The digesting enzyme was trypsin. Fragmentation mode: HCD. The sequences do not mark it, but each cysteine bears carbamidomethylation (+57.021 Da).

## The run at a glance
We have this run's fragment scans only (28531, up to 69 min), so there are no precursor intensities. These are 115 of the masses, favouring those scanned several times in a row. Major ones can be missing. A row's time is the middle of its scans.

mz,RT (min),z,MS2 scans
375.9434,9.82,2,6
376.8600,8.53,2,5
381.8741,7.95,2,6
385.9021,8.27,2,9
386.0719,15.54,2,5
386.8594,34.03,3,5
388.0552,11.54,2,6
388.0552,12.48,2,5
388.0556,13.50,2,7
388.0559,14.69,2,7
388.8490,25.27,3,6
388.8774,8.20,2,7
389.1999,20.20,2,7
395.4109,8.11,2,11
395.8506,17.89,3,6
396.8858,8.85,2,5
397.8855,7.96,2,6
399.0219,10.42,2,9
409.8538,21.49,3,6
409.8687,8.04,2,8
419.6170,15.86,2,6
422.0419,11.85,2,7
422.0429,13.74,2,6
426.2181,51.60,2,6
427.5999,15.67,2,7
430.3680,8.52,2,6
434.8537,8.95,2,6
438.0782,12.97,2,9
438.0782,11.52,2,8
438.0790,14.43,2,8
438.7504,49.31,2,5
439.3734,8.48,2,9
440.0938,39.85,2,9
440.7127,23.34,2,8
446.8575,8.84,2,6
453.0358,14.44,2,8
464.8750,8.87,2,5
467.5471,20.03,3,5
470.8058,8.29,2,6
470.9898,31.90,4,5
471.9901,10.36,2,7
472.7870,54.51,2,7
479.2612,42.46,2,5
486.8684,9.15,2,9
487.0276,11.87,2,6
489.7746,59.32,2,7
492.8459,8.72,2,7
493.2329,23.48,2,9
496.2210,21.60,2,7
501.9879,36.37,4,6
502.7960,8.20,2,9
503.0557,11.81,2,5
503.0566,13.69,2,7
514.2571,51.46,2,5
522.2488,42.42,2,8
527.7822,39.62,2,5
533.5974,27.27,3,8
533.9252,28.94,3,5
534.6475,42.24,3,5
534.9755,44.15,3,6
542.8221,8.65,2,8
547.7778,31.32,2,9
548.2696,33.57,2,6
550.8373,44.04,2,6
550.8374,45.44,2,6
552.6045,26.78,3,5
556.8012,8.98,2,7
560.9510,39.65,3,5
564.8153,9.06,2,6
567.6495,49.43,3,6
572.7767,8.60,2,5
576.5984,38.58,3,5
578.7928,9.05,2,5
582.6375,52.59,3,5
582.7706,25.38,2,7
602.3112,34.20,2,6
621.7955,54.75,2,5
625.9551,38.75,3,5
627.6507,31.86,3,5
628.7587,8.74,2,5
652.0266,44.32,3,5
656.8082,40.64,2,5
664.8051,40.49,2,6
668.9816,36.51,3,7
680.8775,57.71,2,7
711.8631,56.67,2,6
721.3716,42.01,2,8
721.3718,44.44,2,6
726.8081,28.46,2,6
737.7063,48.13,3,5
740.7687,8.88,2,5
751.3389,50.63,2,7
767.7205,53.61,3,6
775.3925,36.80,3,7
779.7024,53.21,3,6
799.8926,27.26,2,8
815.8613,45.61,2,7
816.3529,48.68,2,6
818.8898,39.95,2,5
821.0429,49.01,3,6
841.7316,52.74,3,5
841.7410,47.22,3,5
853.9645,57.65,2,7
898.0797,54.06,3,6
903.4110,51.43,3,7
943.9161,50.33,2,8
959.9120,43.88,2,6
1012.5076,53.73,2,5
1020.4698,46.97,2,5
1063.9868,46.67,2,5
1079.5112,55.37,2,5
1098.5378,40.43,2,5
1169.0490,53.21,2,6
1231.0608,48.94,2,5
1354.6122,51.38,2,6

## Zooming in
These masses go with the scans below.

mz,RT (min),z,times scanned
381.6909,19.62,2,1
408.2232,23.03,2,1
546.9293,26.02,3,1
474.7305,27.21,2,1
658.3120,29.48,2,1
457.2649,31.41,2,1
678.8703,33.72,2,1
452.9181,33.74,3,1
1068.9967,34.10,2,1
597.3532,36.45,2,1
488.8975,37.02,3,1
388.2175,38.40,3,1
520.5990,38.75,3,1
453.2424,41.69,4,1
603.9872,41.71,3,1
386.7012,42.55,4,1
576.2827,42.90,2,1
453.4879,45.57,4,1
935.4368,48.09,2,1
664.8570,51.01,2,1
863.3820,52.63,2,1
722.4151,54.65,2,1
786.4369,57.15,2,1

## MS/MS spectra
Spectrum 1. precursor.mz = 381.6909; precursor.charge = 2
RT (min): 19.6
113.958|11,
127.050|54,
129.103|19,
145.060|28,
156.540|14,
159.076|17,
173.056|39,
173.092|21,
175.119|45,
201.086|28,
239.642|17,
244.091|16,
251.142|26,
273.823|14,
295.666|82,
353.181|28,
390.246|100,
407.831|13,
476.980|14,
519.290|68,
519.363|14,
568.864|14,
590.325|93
Assignment: GDAESKR [99%]
Annotated peaks:
y1 175.12
y3 390.25
y4 519.29
y5 590.33
y5^2+ 295.67
y6^2+ 353.18
b2 173.06
b3 244.09
y4-H2O^2+ 251.14
a2 145.06
internal AE-CO 173.09
internal AE 201.09

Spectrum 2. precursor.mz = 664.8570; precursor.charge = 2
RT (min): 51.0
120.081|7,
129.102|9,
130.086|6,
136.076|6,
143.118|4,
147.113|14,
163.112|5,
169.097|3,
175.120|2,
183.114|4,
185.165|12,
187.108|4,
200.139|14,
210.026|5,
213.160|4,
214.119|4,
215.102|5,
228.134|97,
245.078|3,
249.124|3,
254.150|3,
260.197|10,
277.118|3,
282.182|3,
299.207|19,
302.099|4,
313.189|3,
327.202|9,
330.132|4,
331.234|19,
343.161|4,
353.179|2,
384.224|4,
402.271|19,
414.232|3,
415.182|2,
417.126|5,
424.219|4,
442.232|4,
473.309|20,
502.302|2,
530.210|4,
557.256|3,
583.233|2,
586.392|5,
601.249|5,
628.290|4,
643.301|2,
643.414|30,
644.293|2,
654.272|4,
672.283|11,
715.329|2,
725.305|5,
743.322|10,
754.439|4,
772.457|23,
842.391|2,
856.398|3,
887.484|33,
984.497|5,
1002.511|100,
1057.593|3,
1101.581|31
Assignment: GGLVDDEGLAAALK [99%]
Annotated peaks:
y1 147.11
y2 260.20
y3 331.23
y4 402.27
y5 473.31
y6 586.39
y7 643.41
y8 772.46
y9 887.48
y10 1002.51
y11 1101.58
b3 228.13
b4 327.20
b5 442.23
b6 557.26
b8 743.32
b9 856.40
y1-H2O 129.10
y1-NH3 130.09
y8-H2O 754.44
y10-H2O 984.50
b5-H2O 424.22
b8-H2O 725.31
a3 200.14
a4 299.21
a5 414.23
a8 715.33
internal LV-CO 185.17
internal VD-CO 187.11
internal LV 213.16
internal AAA 214.12
internal VD 215.10
internal DE 245.08
internal DEG 302.10
internal GLAA 313.19
internal VDD 330.13
internal DEGL 415.18
internal DDEG 417.13

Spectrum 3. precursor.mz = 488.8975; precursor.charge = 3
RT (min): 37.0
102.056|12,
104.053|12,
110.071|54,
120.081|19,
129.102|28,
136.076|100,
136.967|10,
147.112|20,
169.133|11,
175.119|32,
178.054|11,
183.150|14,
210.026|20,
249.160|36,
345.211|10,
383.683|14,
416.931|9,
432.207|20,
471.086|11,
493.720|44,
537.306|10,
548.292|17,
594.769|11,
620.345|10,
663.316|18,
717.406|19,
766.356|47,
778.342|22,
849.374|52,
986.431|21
Assignment: LYTTHADDMLER [99%]
Annotated peaks:
y1 175.12
y4 548.29
y5 663.32
y6 778.34
y7 849.37
y8 986.43
y8^2+ 493.72
y10^2+ 594.77
a2 249.16
immonium E 102.06
immonium M 104.05
immonium H 110.07
immonium Y 136.08

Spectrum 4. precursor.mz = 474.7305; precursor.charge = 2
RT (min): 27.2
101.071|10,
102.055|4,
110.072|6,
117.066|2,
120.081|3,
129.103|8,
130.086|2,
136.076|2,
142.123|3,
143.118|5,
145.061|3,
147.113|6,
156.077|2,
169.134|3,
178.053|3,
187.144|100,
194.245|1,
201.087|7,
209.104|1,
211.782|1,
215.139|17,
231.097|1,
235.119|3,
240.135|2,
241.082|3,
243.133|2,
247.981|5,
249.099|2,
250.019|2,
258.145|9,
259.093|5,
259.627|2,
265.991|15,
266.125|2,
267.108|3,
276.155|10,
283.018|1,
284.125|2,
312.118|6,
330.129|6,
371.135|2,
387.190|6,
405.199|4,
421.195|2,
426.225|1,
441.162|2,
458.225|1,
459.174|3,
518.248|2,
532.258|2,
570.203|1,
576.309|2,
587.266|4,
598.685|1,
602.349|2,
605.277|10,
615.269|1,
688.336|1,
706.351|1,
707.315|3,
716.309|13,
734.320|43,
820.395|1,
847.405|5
Assignment: TLEEAEEK [99%]
Annotated peaks:
y1 147.11
y2 276.16
y3 405.20
y5 605.28
y6 734.32
y7 847.41
b2 215.14
y1-H2O 129.10
y1-NH3 130.09
y2-H2O 258.15
y3-H2O 387.19
y4-H2O 458.23
y5-H2O 587.27
y6-H2O 716.31
a2 187.14
internal EA 201.09
internal EE-CO 231.10
internal EE-H2O 241.08
internal LE 243.13
internal EE 259.09
internal EEA-H2O 312.12
internal EEA 330.13
internal EEAE 459.17
immonium E 102.06

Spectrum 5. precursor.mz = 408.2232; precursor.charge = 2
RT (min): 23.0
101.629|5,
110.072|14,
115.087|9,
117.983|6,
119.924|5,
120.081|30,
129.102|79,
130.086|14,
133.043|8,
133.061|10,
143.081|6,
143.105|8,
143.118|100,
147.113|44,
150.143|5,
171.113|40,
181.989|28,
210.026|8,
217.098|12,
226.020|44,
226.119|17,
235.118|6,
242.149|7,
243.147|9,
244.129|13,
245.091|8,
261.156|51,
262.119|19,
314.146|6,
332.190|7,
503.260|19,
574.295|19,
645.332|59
Assignment: AVAAGNANK [99%]
Annotated peaks:
y1 147.11
y2 261.16
y3 332.19
y5 503.26
y6 574.30
y7 645.33
b2 171.11
b3 242.15
y1-H2O 129.10
y1-NH3 130.09
y2-H2O 243.15
y2-NH3 244.13
a2 143.12
internal AA-CO 115.09
internal AA 143.08
internal AAGN 314.15

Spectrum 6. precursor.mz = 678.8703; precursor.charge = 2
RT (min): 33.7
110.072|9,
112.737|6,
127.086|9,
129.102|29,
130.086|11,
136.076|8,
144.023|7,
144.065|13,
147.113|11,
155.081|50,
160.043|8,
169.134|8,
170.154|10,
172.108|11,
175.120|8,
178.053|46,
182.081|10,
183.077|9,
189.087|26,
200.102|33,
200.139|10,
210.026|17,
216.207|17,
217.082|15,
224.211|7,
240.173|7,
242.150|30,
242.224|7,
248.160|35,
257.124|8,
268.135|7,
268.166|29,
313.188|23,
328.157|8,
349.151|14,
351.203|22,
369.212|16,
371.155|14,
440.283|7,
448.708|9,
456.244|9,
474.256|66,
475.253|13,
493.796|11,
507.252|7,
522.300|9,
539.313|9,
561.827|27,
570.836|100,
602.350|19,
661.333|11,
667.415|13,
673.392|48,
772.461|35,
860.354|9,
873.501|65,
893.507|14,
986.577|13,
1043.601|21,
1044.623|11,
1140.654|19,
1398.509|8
Assignment: DTPGLTVAKPETK [99%]
Annotated peaks:
y1 147.11
y2 248.16
y4 474.26
y5 602.35
y6 673.39
y7 772.46
y8 873.50
y9 986.58
y9^2+ 493.80
y10 1043.60
y10^2+ 522.30
y11 1140.65
y11^2+ 570.84
b2 217.08
b4 371.16
y1-H2O 129.10
y1-NH3 130.09
y4-H2O 456.24
y11-H2O^2+ 561.83
a2 189.09
internal PG-CO 127.09
internal PG 155.08
internal AK 200.14
internal PGL 268.17
internal TPGL 369.21

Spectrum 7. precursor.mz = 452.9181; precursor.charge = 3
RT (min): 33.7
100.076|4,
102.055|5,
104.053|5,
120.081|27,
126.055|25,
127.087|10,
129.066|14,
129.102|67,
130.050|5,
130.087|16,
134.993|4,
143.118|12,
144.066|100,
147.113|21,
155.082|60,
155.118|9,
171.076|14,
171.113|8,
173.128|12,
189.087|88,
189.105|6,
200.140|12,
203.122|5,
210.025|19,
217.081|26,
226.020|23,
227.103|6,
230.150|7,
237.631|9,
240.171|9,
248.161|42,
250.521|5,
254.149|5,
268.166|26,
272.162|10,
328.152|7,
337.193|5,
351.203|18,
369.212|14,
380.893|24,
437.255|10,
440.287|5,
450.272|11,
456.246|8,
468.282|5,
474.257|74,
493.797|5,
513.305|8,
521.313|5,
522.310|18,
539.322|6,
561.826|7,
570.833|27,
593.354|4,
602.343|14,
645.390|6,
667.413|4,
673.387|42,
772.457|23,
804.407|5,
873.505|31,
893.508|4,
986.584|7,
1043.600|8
Same neutral mass as scan 6, in a different charge state and at about the same time. Recurring here: that scan's y6, y7, y8, y9, y9^2+, y10, y10^2+ and y11^2+.
Assignment: DTPGLTVAKPETK [99%]
Annotated peaks:
y1 147.11
y2 248.16
y3^2+ 189.11
y4 474.26
y4^2+ 237.63
y5 602.34
y6 673.39
y6^2+ 337.19
y7 772.46
y8 873.51
y8^2+ 437.26
y9 986.58
y9^2+ 493.80
y10 1043.60
y10^2+ 522.31
y11^2+ 570.83
y11^3+ 380.89
b2 217.08
y1-H2O 129.10
y1-NH3 130.09
y2-H2O 230.15
y4-H2O 456.25
y10-H2O^2+ 513.31
y11-H2O^2+ 561.83
a2 189.09
internal PG-CO 127.09
internal GL-CO 143.12
internal PG 155.08
internal GL 171.11
internal AK 200.14
internal PE 227.10
internal GLT-H2O 254.15
internal PGL 268.17
internal GLT 272.16
internal PET 328.15
internal TPGL 369.21
internal PGLTV 468.28
internal PGLTVA 539.32
immonium E 102.06

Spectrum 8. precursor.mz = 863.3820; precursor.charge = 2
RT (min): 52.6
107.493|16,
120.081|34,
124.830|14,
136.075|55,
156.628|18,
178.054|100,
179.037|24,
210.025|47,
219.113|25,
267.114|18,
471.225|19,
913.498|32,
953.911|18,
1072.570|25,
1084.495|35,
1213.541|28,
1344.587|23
Assignment: FAYMEGYNDGGNLFK [90%]
Annotated peaks:
y10 1084.50
y11 1213.54
y12 1344.59
b2 219.11
immonium F 120.08
immonium Y 136.08

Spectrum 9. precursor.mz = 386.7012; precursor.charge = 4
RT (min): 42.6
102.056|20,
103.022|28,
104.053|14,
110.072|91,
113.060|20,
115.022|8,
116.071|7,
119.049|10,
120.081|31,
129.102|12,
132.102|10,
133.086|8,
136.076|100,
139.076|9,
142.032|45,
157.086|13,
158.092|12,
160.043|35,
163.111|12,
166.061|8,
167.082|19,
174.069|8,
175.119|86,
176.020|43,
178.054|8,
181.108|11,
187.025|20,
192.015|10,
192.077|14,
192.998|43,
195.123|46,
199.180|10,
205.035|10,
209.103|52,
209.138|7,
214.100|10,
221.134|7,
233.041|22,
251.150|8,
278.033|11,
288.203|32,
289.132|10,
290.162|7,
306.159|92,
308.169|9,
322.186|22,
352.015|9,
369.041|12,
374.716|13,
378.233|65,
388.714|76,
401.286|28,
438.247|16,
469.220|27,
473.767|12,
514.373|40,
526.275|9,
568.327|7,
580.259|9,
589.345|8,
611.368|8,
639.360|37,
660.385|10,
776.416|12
Assignment: AHIFGLHVAEYMR [99%]
Annotated peaks:
y1 175.12
y2 306.16
y3 469.22
b2 209.10
b3 322.19
b5 526.28
b6 639.36
b7 776.42
b7^2+ 388.71
b8^2+ 438.25
b9^2+ 473.77
y1-NH3 158.09
y2-NH3 289.13
y4-H2O 580.26
a2 181.11
a6 611.37
internal HI 251.15
internal GLH 308.17
immonium E 102.06
immonium M 104.05
immonium H 110.07
immonium F 120.08
immonium Y 136.08

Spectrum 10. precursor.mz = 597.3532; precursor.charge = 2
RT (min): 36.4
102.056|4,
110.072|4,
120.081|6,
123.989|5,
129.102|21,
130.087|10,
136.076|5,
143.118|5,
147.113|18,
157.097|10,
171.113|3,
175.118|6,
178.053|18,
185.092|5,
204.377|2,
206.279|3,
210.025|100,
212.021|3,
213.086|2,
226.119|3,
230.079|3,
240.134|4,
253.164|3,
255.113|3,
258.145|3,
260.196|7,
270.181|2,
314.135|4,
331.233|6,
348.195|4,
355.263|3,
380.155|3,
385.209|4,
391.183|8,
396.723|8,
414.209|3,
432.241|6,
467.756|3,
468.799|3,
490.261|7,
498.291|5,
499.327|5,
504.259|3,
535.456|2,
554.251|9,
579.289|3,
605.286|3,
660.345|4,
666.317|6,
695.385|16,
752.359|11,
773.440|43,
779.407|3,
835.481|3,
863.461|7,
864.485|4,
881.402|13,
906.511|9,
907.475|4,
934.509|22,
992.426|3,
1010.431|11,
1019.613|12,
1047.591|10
Assignment: AADRPALPAALK [99%]
Annotated peaks:
y1 147.11
y2 260.20
y3 331.23
y5 499.33
y9^2+ 468.80
b4 414.21
b7 695.39
b7^2+ 348.20
b8^2+ 396.72
b9 863.46
b9^2+ 432.24
b10 934.51
b10^2+ 467.76
b11 1047.59
y1-H2O 129.10
y1-NH3 130.09
a9 835.48
a10 906.51
internal PAA 240.13

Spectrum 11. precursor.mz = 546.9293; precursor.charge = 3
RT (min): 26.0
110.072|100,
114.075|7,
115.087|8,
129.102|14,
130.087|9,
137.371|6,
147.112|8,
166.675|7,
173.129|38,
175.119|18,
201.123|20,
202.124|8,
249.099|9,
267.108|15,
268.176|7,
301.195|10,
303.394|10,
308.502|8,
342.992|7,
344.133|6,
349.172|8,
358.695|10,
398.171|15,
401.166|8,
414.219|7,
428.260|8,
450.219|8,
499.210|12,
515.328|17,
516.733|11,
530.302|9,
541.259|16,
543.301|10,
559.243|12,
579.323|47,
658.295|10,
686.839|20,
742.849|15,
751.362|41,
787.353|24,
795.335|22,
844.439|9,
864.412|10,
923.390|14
Assignment: HEERQDQHGFISR [99%]
Annotated peaks:
y1 175.12
y5 579.32
y6^2+ 358.70
y7 844.44
y11^2+ 686.84
y12^2+ 751.36
b2 267.11
b6 795.34
b6^2+ 398.17
b7 923.39
b9^2+ 559.24
y12-NH3^2+ 742.85
b2-H2O 249.10
internal IS-CO 173.13
internal IS 201.12
immonium H 110.07
internal IS isotope 202.12

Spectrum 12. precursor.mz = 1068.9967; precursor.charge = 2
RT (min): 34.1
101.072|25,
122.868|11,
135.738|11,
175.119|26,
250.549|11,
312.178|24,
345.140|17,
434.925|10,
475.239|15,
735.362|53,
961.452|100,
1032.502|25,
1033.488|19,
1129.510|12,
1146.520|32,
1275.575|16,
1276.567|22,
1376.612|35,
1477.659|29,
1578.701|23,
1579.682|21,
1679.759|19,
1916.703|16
Assignment: ISQETTTTENAPEPYYHR [99%]
Annotated peaks:
y1 175.12
y2 312.18
y3 475.24
y5 735.36
y7 961.45
y8 1032.50
y9 1146.52
y10 1275.58
y11 1376.61
y12 1477.66
y13 1578.70
y14 1679.76
y9-NH3 1129.51
internal SQE 345.14
immonium Q 101.07

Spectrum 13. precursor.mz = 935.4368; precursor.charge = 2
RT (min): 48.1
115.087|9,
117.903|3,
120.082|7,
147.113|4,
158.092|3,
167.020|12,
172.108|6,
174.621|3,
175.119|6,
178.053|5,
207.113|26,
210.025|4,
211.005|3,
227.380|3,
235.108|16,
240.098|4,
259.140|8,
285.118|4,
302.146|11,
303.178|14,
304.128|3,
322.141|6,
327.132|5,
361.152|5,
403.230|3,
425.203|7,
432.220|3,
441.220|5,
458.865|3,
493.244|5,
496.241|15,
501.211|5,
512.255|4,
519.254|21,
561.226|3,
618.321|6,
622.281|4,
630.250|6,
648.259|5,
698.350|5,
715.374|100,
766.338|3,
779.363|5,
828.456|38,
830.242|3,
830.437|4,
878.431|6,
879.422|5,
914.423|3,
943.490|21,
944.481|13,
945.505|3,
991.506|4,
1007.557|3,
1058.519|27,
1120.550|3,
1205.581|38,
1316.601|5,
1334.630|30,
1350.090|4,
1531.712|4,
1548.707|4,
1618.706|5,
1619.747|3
Assignment: SFSGREFDDLPVSEQR at M+1 [90%]
Annotated peaks:
y1 175.12
y2 303.18
y3 432.22
y4 519.25
y5 618.32
y6 715.37
y7 828.46
y8 943.49
y9 1058.52
y10 1205.58
y11 1334.63
b2 235.11
b3 322.14
y1-NH3 158.09
y6-NH3 698.35
b3-H2O 304.13
b4-H2O 361.15
b14-H2O 1548.71
a2 207.11
immonium F 120.08

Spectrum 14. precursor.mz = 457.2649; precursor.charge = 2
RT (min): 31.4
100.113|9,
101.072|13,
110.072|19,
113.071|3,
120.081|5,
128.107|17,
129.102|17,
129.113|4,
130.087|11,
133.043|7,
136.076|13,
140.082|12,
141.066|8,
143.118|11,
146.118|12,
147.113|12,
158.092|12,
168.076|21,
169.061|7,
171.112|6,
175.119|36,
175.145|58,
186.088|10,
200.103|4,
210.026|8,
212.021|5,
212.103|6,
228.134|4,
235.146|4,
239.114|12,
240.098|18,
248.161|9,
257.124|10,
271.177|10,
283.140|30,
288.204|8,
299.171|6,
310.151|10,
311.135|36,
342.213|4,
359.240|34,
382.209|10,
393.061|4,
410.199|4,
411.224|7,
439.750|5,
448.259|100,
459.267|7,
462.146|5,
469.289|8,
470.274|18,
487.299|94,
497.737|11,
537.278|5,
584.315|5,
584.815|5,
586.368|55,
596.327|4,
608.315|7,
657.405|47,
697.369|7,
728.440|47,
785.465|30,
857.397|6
Assignment: QGAAVQALR [99%]
Annotated peaks:
y1 175.12
y2 288.20
y3 359.24
y4 487.30
y5 586.37
y6 657.41
y7 728.44
y8 785.47
b2 186.09
b3 257.12
y2-NH3 271.18
y3-NH3 342.21
y4-H2O 469.29
y4-NH3 470.27
b2-H2O 168.08
b2-NH3 169.06
b3-H2O 239.11
b3-NH3 240.10
b4-H2O 310.15
b4-NH3 311.14
b6-H2O 537.28
b7-H2O 608.32
a1 101.07
a2 158.09
precursor-H2O^2+ 448.26
internal AV-CO 143.12
internal AV 171.11
internal QA 200.10
internal VQ 228.13
internal AVQ 299.17
immonium R 129.11

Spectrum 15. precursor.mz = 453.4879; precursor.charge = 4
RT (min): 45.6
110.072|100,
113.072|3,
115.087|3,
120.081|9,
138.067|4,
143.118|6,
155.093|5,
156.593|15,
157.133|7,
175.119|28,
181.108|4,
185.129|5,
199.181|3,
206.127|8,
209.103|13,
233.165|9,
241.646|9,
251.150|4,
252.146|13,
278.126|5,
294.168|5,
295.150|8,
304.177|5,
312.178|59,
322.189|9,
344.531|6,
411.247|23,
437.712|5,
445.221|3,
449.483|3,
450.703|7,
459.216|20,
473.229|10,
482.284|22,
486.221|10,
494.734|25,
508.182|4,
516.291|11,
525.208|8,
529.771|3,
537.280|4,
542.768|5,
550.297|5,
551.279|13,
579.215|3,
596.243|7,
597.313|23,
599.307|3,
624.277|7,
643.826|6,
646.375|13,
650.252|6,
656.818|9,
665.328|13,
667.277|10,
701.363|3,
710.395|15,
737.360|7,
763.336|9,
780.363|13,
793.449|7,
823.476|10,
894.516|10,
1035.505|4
Assignment: HR(cit)DDAALHALLDAVHR [75%]; another sequence or form [25%]
Annotated peaks:
y1 175.12
y2 312.18
y2^2+ 156.59
y3 411.25
y3^2+ 206.13
y4 482.28
y4^2+ 241.65
y5 597.31
y6 710.40
y7 823.48
y8 894.52
y9^2+ 516.29
y9^3+ 344.53
b2 295.15
b4 525.21
b5 596.24
b6 667.28
b7 780.36
b8^2+ 459.22
b9^2+ 494.73
b10^2+ 551.28
b12^2+ 665.33
y2-H2O 294.17
b2-NH3 278.13
b4-NH3 508.18
b5-NH3 579.22
b6-NH3 650.25
b7-NH3 763.34
b8-NH3^2+ 450.70
b9-NH3^2+ 486.22
b10-NH3^2+ 542.77
b11-NH3^2+ 599.31
b12-NH3^2+ 656.82
internal AL-CO 157.13
internal HA-CO 181.11
internal AL 185.13
internal HA 209.10
internal LH 251.15
internal ALH 322.19
immonium H 110.07

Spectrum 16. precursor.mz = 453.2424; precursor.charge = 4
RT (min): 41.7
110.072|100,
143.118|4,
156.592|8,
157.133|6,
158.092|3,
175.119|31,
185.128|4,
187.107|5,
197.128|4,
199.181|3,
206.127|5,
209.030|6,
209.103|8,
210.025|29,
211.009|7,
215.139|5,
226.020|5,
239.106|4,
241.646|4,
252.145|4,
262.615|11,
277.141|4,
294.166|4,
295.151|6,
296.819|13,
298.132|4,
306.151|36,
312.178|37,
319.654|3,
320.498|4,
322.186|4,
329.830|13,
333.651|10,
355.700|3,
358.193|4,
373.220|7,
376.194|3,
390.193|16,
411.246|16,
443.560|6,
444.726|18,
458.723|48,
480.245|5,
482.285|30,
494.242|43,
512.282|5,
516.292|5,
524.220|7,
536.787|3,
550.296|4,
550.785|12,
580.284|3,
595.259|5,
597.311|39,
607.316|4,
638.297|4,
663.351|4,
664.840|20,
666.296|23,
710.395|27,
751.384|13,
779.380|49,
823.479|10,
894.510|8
Assignment: HRDDAALHALLDAVHR [99%]
Annotated peaks:
y1 175.12
y2 312.18
y2^2+ 156.59
y3 411.25
y3^2+ 206.13
y4 482.29
y4^2+ 241.65
y5 597.31
y6 710.40
y6^2+ 355.70
y7 823.48
y8 894.51
y9^2+ 516.29
b2 294.17
b4 524.22
b4^2+ 262.62
b5 595.26
b5^2+ 298.13
b6 666.30
b6^2+ 333.65
b7 779.38
b7^2+ 390.19
b8^2+ 458.72
b8^3+ 306.15
b9^2+ 494.24
b9^3+ 329.83
b10^2+ 550.79
b12^2+ 664.84
b12^3+ 443.56
y1-NH3 158.09
y2-NH3 295.15
y5-NH3 580.28
b2-NH3 277.14
a6 638.30
a7 751.38
internal AL-CO 157.13
internal AL 185.13
internal HA 209.10
internal ALH 322.19
immonium H 110.07

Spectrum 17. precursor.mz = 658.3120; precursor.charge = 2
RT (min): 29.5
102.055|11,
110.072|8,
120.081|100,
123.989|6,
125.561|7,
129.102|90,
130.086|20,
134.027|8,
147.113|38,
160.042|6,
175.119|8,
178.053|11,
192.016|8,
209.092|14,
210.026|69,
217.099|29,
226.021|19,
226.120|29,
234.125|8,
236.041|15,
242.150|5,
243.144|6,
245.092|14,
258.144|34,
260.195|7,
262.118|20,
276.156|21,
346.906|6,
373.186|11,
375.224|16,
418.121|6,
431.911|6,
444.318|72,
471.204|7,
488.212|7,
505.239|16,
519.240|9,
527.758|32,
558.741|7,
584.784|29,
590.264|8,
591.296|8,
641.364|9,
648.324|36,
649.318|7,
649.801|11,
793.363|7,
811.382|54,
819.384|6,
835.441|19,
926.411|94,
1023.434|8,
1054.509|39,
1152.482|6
Assignment: FNKDYGSEVEK [99%]
Annotated peaks:
y1 147.11
y2 276.16
y3 375.22
y5 591.30
y6 648.32
y7 811.38
y8 926.41
y9 1054.51
y9^2+ 527.76
y10^2+ 584.78
b2 262.12
b4 505.24
b8^2+ 471.20
y1-H2O 129.10
y1-NH3 130.09
y2-H2O 258.14
y7-H2O 793.36
y9-NH3^2+ 519.24
b2-NH3 245.09
b3-NH3 373.19
b4-NH3 488.21
b9-NH3 1023.43
b10-NH3 1152.48
a2 234.13
precursor-H2O^2+ 649.32
precursor-NH3^2+ 649.80
internal NK 243.14
immonium E 102.06
immonium F 120.08

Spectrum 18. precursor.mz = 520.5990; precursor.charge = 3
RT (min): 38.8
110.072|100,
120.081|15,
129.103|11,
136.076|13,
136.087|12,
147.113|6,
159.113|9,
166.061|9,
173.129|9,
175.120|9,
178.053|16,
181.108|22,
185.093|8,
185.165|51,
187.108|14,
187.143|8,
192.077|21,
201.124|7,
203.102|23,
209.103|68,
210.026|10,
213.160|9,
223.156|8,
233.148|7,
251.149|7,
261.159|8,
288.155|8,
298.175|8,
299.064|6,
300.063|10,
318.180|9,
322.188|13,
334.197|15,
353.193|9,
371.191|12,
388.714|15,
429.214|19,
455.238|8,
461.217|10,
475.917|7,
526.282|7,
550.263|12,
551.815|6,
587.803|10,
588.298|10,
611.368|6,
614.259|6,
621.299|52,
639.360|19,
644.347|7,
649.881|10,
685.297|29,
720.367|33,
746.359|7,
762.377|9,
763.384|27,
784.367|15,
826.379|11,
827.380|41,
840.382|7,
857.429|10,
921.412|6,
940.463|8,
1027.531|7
Compared with scan 9, the neutral mass is about 16.00 Da heavier. The peaks in common include that scan's b2, b3, b5, b6, b7^2+ and y1.
Assignment: AHIFGLHVAEYM(ox)R [99%]
Annotated peaks:
y1 175.12
y4 614.26
y5 685.30
y6 784.37
y7 921.41
y7^2+ 461.22
b2 209.10
b3 322.19
b5 526.28
b6 639.36
b7^2+ 388.71
y4-CH4SO 550.26
y5-CH4SO 621.30
y6-CH4SO 720.37
y7-CH4SO 857.43
y7-CH4SO^2+ 429.21
y9-CH4SO 1027.53
a2 181.11
a6 611.37
internal IFG 318.18
internal HIFG 455.24
immonium H 110.07
immonium F 120.08
immonium Y 136.08

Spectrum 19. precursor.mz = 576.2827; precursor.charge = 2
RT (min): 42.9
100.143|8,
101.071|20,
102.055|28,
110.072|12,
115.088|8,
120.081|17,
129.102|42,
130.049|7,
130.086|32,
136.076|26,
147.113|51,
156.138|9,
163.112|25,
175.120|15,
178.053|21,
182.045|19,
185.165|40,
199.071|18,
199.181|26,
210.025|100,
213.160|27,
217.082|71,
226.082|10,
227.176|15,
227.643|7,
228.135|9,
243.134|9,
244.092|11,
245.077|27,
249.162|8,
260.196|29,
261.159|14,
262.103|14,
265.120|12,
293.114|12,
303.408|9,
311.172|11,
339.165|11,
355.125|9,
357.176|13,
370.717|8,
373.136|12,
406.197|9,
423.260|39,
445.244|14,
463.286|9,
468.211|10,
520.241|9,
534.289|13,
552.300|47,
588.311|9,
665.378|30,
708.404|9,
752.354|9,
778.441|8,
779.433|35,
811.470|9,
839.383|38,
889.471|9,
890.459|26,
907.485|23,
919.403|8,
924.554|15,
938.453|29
Assignment: EDQVGAEYLK [99%]
Annotated peaks:
y1 147.11
y2 260.20
y3 423.26
y4 552.30
y7 779.43
y8 907.49
b2 245.08
b3 373.14
y1-H2O 129.10
y1-NH3 130.09
y4-H2O 534.29
y8-H2O 889.47
y8-NH3 890.46
y8-H2O^2+ 445.24
b3-H2O 355.13
a1 102.06
a2 217.08
internal VGA 228.14
internal VGAE 357.18
internal EYL 406.20
immonium Q 101.07
immonium Y 136.08

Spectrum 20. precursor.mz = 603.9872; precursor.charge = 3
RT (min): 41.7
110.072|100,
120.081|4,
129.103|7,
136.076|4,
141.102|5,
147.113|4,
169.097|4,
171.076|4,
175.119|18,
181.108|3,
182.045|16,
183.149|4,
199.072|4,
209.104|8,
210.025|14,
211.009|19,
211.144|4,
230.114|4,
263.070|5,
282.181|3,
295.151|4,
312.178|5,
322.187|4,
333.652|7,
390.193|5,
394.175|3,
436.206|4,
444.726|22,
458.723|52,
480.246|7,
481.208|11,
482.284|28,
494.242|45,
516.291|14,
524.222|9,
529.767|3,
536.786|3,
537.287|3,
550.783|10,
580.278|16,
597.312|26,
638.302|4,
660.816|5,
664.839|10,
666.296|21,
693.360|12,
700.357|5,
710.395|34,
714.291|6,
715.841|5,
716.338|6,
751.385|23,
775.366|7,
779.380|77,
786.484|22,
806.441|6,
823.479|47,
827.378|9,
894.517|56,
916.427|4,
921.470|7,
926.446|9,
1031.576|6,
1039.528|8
Same neutral mass as scan 16, at another charge and at about the same time. Recurring here: that scan's y1, y2, y4, y5, y6, y7, y8 and y9^2+.
Assignment: HRDDAALHALLDAVHR [99%]
Annotated peaks:
y1 175.12
y2 312.18
y4 482.28
y5 597.31
y6 710.40
y7 823.48
y8 894.52
y9 1031.58
y9^2+ 516.29
b4 524.22
b6 666.30
b6^2+ 333.65
b7 779.38
b7^2+ 390.19
b8^2+ 458.72
b9^2+ 494.24
b10^2+ 550.78
b12^2+ 664.84
b13^2+ 700.36
y2-NH3 295.15
y5-NH3 580.28
a6 638.30
a7 751.39
internal HA-CO 181.11
internal HA 209.10
internal ALH 322.19
immonium H 110.07
Further peaks fit a co-eluting peptide: DM(ox)TQFDHDIIVSCSK, charge 3, m/z 604.60; its peaks: y1 147.11, b2 263.07, y3 394.18, y4 481.21, y6 693.36, y7 806.44, y8 921.47

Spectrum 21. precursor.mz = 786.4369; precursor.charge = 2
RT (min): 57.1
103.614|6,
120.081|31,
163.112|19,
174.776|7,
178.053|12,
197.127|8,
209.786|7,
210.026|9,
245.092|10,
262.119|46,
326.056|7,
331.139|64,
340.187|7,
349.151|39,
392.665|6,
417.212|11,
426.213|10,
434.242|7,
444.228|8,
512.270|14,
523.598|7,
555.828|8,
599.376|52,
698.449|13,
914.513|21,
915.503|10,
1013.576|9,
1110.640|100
Assignment: FNSLPVSEVPELLK [99%]
Annotated peaks:
y5 599.38
y6 698.45
y8 914.51
y9 1013.58
y10 1110.64
y10^2+ 555.83
b2 262.12
b3 349.15
b2-NH3 245.09
b3-H2O 331.14
b4-H2O 444.23
internal PV 197.13
internal PEL 340.19
internal PVSEV 512.27
immonium F 120.08

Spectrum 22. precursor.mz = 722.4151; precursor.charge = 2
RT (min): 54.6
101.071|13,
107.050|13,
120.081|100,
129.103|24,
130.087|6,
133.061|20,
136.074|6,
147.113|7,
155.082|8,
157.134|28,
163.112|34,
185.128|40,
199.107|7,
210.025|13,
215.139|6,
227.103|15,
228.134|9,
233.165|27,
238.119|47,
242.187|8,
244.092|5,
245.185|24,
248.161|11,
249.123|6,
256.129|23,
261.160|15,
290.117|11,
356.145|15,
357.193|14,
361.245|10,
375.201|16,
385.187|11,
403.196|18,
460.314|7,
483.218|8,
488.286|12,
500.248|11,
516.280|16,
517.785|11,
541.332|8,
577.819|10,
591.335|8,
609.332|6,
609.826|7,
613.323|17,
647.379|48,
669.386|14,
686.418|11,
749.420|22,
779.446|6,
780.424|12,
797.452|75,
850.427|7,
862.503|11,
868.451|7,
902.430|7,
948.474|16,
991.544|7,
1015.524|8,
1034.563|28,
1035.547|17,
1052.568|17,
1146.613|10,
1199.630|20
Assignment: ALLKDQQPGTFLL [99%]
Annotated peaks:
y2 245.19
y6 647.38
y10 1146.61
b2 185.13
b5 541.33
b6 669.39
b7 797.45
b10 1052.57
b11 1199.63
b7-H2O 779.45
b7-NH3 780.42
b10-H2O 1034.56
b10-NH3 1035.55
b10-H2O^2+ 517.79
a2 157.13
internal PG 155.08
internal FL-CO 233.17
internal PGT-H2O 238.12
internal LK 242.19
internal DQ 244.09
internal TF 249.12
internal PGT 256.13
internal FL 261.16
internal PGTF 403.20
internal KDQQ 500.25
internal PGTFL 516.28
immonium Q 101.07
immonium F 120.08

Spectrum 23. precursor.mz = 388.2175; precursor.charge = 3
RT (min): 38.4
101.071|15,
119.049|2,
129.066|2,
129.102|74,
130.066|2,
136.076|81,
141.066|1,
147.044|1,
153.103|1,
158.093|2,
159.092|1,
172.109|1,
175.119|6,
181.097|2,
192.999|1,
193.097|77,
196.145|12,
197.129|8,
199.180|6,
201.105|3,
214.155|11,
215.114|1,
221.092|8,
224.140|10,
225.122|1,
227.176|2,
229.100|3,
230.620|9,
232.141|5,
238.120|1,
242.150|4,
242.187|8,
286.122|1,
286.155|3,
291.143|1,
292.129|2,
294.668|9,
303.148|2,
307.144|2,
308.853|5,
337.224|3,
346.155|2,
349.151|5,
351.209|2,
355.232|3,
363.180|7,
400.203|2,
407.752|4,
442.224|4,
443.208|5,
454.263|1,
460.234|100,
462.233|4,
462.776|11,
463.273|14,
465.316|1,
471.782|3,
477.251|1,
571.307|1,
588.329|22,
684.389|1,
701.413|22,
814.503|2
Assignment: GYQLLKPMGR [99%]
Annotated peaks:
y1 175.12
y2 232.14
y3 363.18
y4 460.23
y4^2+ 230.62
y5 588.33
y5^2+ 294.67
y6 701.41
y6^2+ 351.21
y7 814.50
y7^2+ 407.75
y8^2+ 471.78
b2 221.09
b3 349.15
b4 462.23
y1-NH3 158.09
y2-NH3 215.11
y3-NH3 346.16
y4-H2O 442.22
y4-NH3 443.21
y5-NH3 571.31
y5-NH3^2+ 286.16
y6-NH3 684.39
y8-NH3^2+ 463.27
a2 193.10
internal LL-CO 199.18
internal PM-CO 201.11
internal QL-CO 214.16
internal LL 227.18
internal PM 229.10
internal QL 242.15
internal LK 242.19
internal PMG 286.12
internal YQ 292.13
internal QLL 355.23
immonium Q 101.07
immonium Y 136.08

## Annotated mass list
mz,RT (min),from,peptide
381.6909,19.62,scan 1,GDAESKR
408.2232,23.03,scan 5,AVAAGNANK
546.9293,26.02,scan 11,HEERQDQHGFISR
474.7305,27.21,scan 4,TLEEAEEK
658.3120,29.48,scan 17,FNKDYGSEVEK
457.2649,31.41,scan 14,QGAAVQALR
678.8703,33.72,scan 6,DTPGLTVAKPETK
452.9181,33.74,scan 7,DTPGLTVAKPETK
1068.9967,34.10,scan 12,ISQETTTTENAPEPYYHR
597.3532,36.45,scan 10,AADRPALPAALK
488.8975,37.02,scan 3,LYTTHADDMLER
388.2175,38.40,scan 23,GYQLLKPMGR
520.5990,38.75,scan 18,AHIFGLHVAEYM(ox)R
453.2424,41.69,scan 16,HRDDAALHALLDAVHR
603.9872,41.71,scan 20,HRDDAALHALLDAVHR
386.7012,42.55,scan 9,AHIFGLHVAEYMR
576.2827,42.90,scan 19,EDQVGAEYLK
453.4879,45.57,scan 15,HR(cit)DDAALHALLDAVHR (uncertain)
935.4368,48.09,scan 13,SFSGREFDDLPVSEQR at M+1
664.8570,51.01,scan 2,GGLVDDEGLAAALK
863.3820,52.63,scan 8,FAYMEGYNDGGNLFK
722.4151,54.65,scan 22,ALLKDQQPGTFLL
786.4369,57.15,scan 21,FNSLPVSEVPELLK